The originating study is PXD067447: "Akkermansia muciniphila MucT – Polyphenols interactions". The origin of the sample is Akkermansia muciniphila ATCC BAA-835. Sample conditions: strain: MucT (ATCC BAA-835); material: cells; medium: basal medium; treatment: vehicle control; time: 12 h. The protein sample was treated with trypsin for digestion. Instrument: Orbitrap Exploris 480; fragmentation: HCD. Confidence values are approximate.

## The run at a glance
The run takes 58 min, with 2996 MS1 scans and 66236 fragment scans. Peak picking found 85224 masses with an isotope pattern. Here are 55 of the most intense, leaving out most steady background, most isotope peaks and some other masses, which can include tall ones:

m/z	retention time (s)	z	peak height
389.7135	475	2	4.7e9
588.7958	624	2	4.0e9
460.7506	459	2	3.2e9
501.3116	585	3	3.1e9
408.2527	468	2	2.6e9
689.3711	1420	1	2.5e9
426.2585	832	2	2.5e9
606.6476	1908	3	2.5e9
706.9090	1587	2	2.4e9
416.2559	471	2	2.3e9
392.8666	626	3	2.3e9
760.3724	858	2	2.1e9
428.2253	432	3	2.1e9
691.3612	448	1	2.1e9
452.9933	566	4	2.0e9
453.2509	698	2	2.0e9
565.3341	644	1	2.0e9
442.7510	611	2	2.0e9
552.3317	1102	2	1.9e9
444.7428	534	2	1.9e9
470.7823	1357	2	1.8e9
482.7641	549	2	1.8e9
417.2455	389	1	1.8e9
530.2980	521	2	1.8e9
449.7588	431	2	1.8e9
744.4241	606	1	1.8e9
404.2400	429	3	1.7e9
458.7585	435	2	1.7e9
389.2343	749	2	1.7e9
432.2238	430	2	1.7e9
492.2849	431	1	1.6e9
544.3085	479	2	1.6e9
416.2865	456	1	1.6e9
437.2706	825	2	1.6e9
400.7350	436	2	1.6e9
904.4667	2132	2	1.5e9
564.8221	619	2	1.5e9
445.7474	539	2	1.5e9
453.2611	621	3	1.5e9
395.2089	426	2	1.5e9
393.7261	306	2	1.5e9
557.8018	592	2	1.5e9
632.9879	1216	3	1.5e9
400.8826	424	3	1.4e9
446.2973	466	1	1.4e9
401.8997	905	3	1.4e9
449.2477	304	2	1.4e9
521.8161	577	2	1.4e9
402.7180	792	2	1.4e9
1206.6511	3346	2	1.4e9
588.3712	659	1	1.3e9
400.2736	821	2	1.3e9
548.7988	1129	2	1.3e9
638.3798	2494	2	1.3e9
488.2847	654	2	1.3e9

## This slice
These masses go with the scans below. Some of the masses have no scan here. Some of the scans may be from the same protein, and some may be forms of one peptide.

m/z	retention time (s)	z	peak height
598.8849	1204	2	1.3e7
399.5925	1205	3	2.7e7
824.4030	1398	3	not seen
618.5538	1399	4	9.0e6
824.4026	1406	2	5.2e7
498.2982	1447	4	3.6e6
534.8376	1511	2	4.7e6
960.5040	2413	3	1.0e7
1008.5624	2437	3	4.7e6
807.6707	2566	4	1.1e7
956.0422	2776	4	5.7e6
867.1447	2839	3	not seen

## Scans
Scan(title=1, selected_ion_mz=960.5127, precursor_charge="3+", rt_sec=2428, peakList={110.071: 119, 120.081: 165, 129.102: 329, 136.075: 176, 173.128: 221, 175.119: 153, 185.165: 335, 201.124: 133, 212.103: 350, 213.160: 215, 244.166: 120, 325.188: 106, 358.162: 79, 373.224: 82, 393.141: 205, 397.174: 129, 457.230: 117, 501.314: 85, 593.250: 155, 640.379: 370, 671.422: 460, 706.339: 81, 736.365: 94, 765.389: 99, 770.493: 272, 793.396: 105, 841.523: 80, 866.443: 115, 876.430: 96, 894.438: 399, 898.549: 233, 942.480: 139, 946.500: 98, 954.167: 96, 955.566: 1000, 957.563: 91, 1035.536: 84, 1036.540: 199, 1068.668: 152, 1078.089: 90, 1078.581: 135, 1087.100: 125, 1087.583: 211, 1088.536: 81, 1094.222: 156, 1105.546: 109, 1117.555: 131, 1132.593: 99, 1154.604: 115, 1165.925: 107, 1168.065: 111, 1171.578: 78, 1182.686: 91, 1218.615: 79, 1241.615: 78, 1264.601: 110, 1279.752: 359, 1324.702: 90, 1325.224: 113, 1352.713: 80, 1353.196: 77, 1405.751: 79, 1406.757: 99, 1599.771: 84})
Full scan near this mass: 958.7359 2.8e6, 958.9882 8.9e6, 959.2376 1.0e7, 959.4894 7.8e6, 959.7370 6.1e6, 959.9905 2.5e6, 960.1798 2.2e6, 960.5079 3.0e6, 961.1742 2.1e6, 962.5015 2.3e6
Peak identities: 955.566 [y11], 671.422 [y7], 640.379 [y14++], 1279.752 [y14], 212.103 [internal PN], 770.493 [y8], 898.549 [y10], 173.128 [a2], 393.141 [internal YND], 136.075 [imm. Y], 120.081 [imm. F], 593.250 [b5], 175.119 [y1], 1068.668 [y12], 1078.581 [y22-NH3++], 201.124 [b2], 1087.100 [y22++], 325.188 [internal PNI], 954.167 [prec-H2O+++], 736.365 [internal PFKYEA], 1182.686 [y13], 1078.089 [y22-H2O++], 501.314 [y5], 1599.771 [b14], 373.224 [internal PFK], 706.339 [b6], 841.523 [y9], 1352.713 [b27++], 1241.615 [b10]
Best candidate: TVYNDIPFKYEAGTPNIGGAVGLAAAIR isolated at M+1 (firm, 99%)

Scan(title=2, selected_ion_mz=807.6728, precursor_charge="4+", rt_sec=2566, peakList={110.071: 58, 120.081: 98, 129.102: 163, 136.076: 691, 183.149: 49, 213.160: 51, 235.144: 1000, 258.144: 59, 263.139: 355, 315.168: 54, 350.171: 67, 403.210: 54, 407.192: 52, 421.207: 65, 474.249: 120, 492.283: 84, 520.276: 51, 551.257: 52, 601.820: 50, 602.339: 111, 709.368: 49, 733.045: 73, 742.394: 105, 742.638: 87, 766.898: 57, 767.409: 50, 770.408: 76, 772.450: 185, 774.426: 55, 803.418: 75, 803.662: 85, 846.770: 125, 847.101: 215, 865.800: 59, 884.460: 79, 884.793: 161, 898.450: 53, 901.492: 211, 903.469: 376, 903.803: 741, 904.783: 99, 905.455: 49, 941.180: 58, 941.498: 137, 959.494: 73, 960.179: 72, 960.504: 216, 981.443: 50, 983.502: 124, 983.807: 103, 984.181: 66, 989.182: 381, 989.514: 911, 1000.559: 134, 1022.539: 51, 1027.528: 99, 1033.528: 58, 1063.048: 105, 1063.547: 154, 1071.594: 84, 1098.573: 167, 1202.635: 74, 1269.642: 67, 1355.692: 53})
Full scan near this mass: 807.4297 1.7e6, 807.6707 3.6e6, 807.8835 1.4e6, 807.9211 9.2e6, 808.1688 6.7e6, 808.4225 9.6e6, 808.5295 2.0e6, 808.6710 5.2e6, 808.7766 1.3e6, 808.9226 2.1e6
Peak identities: 235.144 [a2], 989.514 [y28+++ isotope], 903.803 [y25+++ isotope], 136.076 [imm. Y], 989.182 [y28+++], 903.469 [y25+++], 263.139 [b2], 847.101 [y23+++ isotope], 901.492 [y8], 772.450 [y7], 1098.573 [y20++], 884.793 [y24+++ isotope], 1063.547 [y19++ isotope], 1000.559 [y9], 846.770 [y23+++], 474.249 [y4], 602.339 [y5], 1063.048 [y19++], 1027.528 [y18++], 803.662 [prec-NH3++++ isotope], 1071.594 [y10], 492.283 [a5], 884.460 [y24+++], 770.408 [y21+++], 803.418 [prec-NH3++++], 1202.635 [y11], 350.171 [b3], 1269.642 [y23++], 258.144 [internal SGL], 110.071 [imm. H], 766.898 [y29++++], 315.168 [internal SGLG], 403.210 [y3], 407.192 [b4], 520.276 [b5], 601.820 [y11++]
Best candidate: YVSGLGLDNIAAHEQKLTDMAVEGLKAMPR (firm, 99%)

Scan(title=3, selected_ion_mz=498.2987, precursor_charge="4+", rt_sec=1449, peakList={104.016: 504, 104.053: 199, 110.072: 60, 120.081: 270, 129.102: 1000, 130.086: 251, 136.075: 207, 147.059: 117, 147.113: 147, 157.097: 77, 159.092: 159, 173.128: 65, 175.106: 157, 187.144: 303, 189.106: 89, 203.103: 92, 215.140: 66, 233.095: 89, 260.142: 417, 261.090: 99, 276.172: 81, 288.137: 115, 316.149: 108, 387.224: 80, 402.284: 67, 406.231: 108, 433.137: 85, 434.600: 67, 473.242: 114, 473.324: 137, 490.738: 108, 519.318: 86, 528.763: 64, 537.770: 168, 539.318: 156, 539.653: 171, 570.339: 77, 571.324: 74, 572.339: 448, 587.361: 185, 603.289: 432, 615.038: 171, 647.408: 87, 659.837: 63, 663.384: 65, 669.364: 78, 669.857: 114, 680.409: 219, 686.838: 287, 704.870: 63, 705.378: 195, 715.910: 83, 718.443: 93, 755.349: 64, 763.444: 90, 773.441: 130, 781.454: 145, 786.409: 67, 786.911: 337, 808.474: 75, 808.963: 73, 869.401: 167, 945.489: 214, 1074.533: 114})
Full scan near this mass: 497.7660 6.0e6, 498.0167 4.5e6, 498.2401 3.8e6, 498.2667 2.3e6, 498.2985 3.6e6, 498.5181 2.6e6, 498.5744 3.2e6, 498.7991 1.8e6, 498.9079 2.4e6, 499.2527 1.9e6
Peak identities: -
Best candidate: no reliable match

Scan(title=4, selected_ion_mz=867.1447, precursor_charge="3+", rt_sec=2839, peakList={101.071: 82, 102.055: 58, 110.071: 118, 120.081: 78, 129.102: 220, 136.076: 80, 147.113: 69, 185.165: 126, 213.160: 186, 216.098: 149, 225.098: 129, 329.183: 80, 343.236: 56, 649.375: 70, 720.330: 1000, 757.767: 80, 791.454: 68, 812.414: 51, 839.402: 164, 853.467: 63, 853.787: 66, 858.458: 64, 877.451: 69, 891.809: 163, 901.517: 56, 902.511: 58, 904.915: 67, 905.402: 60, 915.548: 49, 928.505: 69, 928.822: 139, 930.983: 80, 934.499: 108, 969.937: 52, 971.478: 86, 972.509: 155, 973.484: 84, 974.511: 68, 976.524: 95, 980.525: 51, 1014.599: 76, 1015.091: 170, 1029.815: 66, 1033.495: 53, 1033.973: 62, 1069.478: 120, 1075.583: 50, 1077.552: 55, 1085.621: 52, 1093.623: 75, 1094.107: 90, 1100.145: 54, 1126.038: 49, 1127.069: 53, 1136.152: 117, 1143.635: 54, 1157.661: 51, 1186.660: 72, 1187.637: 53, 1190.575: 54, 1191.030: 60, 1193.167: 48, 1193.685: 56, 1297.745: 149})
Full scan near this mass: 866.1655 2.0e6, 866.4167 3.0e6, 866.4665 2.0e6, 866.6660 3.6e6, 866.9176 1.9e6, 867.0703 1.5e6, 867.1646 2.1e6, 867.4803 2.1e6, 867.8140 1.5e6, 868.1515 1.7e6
Peak identities: -
Best candidate: not identified

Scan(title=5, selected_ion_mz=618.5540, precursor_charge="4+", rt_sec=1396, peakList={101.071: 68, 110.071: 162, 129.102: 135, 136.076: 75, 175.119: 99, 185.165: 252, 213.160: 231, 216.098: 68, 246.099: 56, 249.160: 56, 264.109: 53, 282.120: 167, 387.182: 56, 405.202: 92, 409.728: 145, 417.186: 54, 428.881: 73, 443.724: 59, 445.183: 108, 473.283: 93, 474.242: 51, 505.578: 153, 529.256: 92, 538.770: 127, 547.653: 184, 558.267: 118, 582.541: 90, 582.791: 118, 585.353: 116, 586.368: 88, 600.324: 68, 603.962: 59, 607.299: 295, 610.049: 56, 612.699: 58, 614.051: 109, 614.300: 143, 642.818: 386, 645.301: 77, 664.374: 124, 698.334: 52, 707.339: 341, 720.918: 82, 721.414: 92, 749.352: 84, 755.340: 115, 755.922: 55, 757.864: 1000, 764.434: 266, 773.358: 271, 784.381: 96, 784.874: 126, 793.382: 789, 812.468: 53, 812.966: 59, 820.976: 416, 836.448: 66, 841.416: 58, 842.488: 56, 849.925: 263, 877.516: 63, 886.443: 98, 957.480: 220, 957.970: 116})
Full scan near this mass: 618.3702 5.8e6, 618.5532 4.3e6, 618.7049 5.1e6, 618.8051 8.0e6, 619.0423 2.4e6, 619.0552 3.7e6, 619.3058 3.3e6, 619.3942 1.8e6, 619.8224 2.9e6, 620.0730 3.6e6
Peak identities: 757.864 [y13++], 793.382 [y14++], 642.818 [y11++], 707.339 [y12++], 607.299 [y10++], 773.358 [b7], 849.925 [y15++], 957.480 [b9], 282.120 [b3], 110.071 [imm. H], 505.578 [y13+++], 409.728 [y7++], 614.300 [prec-NH3++++], 538.770 [y9++], 784.874 [y14-NH3++], 582.791 [y20++++ isotope], 558.267 [b5], 755.340 [b7-H2O], 614.051 [prec-H2O++++], 445.183 [b4], 175.119 [y1], 886.443 [b8], 784.381 [y14-H2O++], 405.202 [y10+++], 529.256 [y14+++], 582.541 [y20++++], 749.352 [y13-NH3++], 645.301 [b6], 136.076 [imm. Y], 428.881 [y11+++], 101.071 [imm. Q], 216.098 [internal SQ], 443.724 [b8++], 841.416 [y15-NH3++], 387.182 [b7++], 417.186 [a4], 264.109 [b3-H2O], 698.334 [b13++]
Best candidate: GSHYLSQLATEAHEESRETVAR (firm, 99%)

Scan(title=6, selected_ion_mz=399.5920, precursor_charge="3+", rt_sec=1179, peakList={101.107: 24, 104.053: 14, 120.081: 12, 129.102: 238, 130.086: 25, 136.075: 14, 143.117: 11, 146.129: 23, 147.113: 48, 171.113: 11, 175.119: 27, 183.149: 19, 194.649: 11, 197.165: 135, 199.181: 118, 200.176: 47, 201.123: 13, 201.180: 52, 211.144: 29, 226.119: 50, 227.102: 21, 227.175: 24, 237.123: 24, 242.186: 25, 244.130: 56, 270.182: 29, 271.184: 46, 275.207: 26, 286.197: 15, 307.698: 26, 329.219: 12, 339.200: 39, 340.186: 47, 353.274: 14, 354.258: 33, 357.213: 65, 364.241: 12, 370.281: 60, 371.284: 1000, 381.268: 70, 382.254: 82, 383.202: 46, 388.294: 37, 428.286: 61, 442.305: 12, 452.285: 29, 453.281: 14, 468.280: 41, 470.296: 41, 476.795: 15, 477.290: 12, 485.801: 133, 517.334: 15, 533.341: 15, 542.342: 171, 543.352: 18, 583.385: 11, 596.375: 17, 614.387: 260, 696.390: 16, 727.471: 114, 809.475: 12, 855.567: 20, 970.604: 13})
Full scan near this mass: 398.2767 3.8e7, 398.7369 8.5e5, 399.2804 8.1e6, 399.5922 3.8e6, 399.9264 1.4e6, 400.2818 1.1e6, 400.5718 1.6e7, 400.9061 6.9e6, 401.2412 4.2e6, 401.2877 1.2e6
Peak identities: 614.387 [y5], 129.102 [y1-H2O], 542.342 [y9++], 485.801 [y8++], 199.181 [a2], 727.471 [y6], 357.213 [internal LDK], 428.286 [y7++], 370.281 [y3-H2O], 147.113 [y1], 340.186 [internal LPE], 470.296 [b4], 468.280 [internal KLPE], 388.294 [y3], 452.285 [b4-H2O], 275.207 [y2], 307.698 [y5++], 130.086 [y1-NH3], 101.107 [imm. K], 227.175 [b2], 855.567 [y7], 596.375 [y5-H2O], 517.334 [y4], 476.795 [y8-H2O++], 533.341 [y9-H2O++], 970.604 [y8], 442.305 [a4], 477.290 [y8-NH3++], 809.475 [b7], 364.241 [y6++], 583.385 [b5], 194.649 [y3++]
Best candidate: LLDKLPEIKK (firm, 99%)

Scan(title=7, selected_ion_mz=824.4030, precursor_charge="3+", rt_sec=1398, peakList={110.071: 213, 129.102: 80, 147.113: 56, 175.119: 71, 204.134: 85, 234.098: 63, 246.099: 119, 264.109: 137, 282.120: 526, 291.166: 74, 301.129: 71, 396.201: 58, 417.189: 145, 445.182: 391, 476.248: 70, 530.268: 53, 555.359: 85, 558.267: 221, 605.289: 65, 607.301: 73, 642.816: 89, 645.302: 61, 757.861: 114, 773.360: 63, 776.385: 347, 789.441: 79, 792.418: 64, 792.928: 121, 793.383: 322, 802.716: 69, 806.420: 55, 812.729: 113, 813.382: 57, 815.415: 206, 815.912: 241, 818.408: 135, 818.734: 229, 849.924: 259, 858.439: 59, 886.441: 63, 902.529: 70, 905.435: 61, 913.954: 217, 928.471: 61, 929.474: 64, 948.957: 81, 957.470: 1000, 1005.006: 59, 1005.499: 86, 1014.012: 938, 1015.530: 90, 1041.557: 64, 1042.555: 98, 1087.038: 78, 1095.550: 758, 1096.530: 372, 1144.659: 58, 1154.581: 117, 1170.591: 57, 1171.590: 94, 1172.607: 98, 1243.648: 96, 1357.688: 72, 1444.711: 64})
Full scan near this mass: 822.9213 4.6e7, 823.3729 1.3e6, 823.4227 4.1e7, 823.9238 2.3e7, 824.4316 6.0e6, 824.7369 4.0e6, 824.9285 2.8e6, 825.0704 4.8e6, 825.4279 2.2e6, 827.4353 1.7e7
Same neutral mass as scan 5, at another charge and at about the same time. The peaks in common include scan 5's b8, b9, y1, y10++, y11++, y13++, y14++ and y15++.
Peak identities: 957.470 [b9], 1014.012 [y18++], 1095.550 [y19++], 282.120 [b3], 445.182 [b4], 776.385 [y20+++], 793.383 [y14++], 849.924 [y15++], 818.734 [prec-NH3+++], 558.267 [b5], 913.954 [y16++], 110.071 [imm. H], 417.189 [a4], 264.109 [b3-H2O], 757.861 [y13++], 642.816 [y11++], 1005.499 [y18-NH3++], 1087.038 [y19-NH3++], 607.301 [y10++], 301.129 [internal HY], 175.119 [y1], 929.474 [y8-H2O], 886.441 [b8], 773.360 [b7], 645.302 [b6], 905.435 [y16-NH3++], 1005.006 [y18-H2O++]
Best candidate: GSHYLSQLATEAHEESRETVAR (firm, 99%)

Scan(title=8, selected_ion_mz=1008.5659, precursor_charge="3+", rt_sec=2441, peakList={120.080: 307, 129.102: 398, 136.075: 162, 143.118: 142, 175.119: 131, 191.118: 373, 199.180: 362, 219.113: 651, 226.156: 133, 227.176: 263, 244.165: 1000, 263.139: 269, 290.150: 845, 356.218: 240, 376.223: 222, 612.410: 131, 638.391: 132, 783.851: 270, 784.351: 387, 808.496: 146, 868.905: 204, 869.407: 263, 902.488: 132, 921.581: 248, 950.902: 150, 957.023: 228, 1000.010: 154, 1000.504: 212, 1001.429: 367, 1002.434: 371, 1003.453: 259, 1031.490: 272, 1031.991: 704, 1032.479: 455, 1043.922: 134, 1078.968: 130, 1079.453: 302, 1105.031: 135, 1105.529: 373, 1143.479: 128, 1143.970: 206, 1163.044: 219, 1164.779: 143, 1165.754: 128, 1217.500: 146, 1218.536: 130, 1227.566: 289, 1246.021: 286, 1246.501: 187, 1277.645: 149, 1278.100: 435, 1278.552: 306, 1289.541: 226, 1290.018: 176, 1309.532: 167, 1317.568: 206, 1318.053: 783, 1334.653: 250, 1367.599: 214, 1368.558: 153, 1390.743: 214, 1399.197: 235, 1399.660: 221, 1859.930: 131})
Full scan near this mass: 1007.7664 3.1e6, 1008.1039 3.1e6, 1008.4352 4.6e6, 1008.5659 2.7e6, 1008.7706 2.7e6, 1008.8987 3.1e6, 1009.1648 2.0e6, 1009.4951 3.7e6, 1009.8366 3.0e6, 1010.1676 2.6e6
Peak identities: 244.165 [y2], 129.102 [y1-H2O], 263.139 [b2], 376.223 [b3], 136.075 [imm. Y], 808.496 [y8-H2O], 226.156 [y2-H2O], 638.391 [y12-NH3++]
Best candidate: VYLLMQQNRVNELEQPLKEGVALLPK isolated at M+1 (speculative, 25%); alternatively VYLLMQQNRVN(deam)ELEQPLKEGVALLPK (speculative, 5%); alternatively VYLLMQQN(deam)RVNELEQPLKEGVALLPK (speculative, 5%); alternatively another sequence or form (fair, 65%)

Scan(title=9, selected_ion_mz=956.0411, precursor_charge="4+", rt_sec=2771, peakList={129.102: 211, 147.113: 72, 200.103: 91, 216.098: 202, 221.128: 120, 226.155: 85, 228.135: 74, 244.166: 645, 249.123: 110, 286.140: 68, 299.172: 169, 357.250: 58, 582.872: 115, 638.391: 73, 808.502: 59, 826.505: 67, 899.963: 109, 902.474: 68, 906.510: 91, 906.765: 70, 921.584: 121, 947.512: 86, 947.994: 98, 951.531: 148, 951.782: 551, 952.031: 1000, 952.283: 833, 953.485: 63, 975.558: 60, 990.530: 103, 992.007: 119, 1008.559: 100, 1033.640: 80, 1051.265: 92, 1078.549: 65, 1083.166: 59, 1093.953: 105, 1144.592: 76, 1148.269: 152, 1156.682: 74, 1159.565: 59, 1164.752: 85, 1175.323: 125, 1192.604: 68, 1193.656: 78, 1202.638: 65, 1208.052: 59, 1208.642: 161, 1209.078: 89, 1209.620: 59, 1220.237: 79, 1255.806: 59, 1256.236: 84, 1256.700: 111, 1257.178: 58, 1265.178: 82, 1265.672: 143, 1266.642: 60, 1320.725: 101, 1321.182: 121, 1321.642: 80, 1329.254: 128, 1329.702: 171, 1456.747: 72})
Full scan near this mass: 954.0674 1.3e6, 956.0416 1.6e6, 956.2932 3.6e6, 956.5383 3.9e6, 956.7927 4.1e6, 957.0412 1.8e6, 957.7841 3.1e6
Peak identities: 952.031 [prec-NH3++++ isotope], 952.283 [prec-NH3++++ 2nd isotope], 244.166 [y2], 951.782 [prec-NH3++++], 129.102 [y1-H2O], 299.172 [b3], 951.531 [prec-H2O++++], 1265.672 [b21++ isotope], 582.872 [y11++], 200.103 [b2], 226.155 [y2-H2O], 1265.178 [b21++], 1193.656 [y21-NH3++], 228.135 [internal GVA], 638.391 [y12-NH3++], 147.113 [y1], 286.140 [internal EGV], 826.505 [y8], 357.250 [y3]
Best candidate: QAVLMQKVYLLMQQNRVNELEQPLKEGVALLPK (good, 90%)

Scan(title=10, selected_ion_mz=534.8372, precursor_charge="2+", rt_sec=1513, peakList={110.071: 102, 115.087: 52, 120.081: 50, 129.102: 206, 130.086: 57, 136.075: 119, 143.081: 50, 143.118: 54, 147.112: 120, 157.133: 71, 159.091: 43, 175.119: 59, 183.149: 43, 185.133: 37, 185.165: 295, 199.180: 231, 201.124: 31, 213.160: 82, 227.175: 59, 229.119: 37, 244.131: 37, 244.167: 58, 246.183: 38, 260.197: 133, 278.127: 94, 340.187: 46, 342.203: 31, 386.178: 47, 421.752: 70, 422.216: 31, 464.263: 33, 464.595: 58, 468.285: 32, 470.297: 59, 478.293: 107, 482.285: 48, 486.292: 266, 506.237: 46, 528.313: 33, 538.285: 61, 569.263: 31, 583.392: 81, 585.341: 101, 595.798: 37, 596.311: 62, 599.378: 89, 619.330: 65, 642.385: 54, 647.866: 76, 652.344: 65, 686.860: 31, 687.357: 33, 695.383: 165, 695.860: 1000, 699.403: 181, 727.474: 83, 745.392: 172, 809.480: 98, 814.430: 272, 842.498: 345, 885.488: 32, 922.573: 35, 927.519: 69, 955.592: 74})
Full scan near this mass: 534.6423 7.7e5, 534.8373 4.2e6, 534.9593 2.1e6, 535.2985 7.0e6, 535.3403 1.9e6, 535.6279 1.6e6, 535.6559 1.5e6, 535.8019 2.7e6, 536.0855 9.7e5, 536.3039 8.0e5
Compared with scan 6, the neutral mass is about 128.09 Da lighter. Shared peaks include scan 6's b2, b4, b7 and y1. Shifted by that mass: scan 6's y3 to 260.197 (y2 here), y5 to 486.292 (y4 here), y6 to 599.378 (y5 here), y7 to 727.474 (y6 here), y8 to 842.498 (y7 here).
Peak identities: 842.498 [y7], 486.292 [y4], 199.180 [a2], 129.102 [y1-H2O], 260.197 [y2], 147.112 [y1], 478.293 [y8++], 809.480 [b7], 599.378 [y5], 727.474 [y6], 955.592 [y8], 421.752 [y7++], 470.297 [b4], 227.175 [b2], 130.086 [y1-NH3], 340.187 [internal LPE], 922.573 [b8], 468.285 [y4-H2O], 342.203 [b3]
Best candidate: LLDKLPEIK (firm, 99%)
Another precursor seems to contribute: AAIDGPLADVK (2+), giving 143.081 [b2], 246.183 [y2], 642.385 [y6], 699.403 [y7], 814.430 [y8], 927.519 [y9]

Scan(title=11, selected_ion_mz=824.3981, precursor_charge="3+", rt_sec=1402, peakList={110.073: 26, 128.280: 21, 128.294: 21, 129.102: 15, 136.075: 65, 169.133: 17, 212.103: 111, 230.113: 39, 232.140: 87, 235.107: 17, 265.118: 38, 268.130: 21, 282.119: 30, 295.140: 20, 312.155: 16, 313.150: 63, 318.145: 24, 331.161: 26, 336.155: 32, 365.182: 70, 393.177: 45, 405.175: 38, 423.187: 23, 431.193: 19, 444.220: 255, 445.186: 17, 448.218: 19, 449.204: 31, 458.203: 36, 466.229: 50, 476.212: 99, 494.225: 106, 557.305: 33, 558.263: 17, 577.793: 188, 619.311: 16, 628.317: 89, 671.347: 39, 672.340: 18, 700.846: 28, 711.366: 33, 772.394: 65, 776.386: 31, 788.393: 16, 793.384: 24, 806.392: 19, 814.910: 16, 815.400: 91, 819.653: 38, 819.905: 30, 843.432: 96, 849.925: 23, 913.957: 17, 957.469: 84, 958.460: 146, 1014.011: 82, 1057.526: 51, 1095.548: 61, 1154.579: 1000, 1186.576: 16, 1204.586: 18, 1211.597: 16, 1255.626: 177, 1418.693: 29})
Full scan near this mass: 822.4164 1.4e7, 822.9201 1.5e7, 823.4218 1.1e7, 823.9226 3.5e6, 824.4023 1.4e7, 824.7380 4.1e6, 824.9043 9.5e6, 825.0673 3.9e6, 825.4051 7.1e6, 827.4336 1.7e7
Same neutral mass as scan 5, in a different charge state and at about the same time. Recurring here: that scan's b3, b4, b5, b9, y14++ and y15++.
Peak identities: 957.469 [b9], 1014.011 [y18++], 136.075 [imm. Y], 1095.548 [y19++], 557.305 [y5-H2O], 776.386 [y20+++], 282.119 [b3], 110.073 [imm. H], 793.384 [y14++], 849.925 [y15++], 913.957 [y16++], 558.263 [b5], 445.186 [b4]
Best candidate: GSHYLSQLATEAHEESRETVAR (good, 90%)
Another precursor seems to contribute: ASAYTPVDATNIPDGR (2+), giving 230.113 [b3], 232.140 [y2], 393.177 [b4], 444.220 [y4], 494.225 [b5], 671.347 [y6], 772.394 [y7], 843.432 [y8], 958.460 [y9], 1057.526 [y10], 1154.579 [y11], 1204.586 [b12], 1255.626 [y12], 1418.693 [y13]

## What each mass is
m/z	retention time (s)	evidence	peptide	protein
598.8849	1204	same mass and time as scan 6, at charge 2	LLDKLPEIKK	Thioredoxin domain-containing protein (B2UL33)
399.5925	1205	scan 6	LLDKLPEIKK	Thioredoxin domain-containing protein (B2UL33)
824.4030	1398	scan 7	GSHYLSQLATEAHEESRETVAR	Cysteine desulfurase (B2UM88)
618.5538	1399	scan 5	GSHYLSQLATEAHEESRETVAR	Cysteine desulfurase (B2UM88)
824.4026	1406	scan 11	GSHYLSQLATEAHEESRETVAR	Cysteine desulfurase (B2UM88)
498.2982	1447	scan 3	no label	-
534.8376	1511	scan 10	LLDKLPEIK	Thioredoxin domain-containing protein (B2UL33)
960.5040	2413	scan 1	TVYNDIPFKYEAGTPNIGGAVGLAAAIR isolated at M+1	Cysteine desulfurase (B2UM88)
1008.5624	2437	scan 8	VYLLMQQNRVNELEQPLKEGVALLPK isolated at M+1 (only a guess)	Thioredoxin domain-containing protein (B2UL33), if the peptide is right
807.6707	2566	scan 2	YVSGLGLDNIAAHEQKLTDMAVEGLKAMPR	Cysteine desulfurase (B2UM88)
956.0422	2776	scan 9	QAVLMQKVYLLMQQNRVNELEQPLKEGVALLPK	Thioredoxin domain-containing protein (B2UL33)
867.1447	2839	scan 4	no label	-

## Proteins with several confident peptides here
- Scans 1, 2, 5, 7 and 11: 3 peptides of Cysteine desulfurase (Amuc_0193, B2UM88). These scans cover residues 56-77 and 266-323 of its 408 residues.
- Scans 6, 9 and 10: 3 peptides of Thioredoxin domain-containing protein (Amuc_1484, B2UL33). These scans cover residues 257-289 and 299-308 of its 339 residues. Scan 8 may belong here too.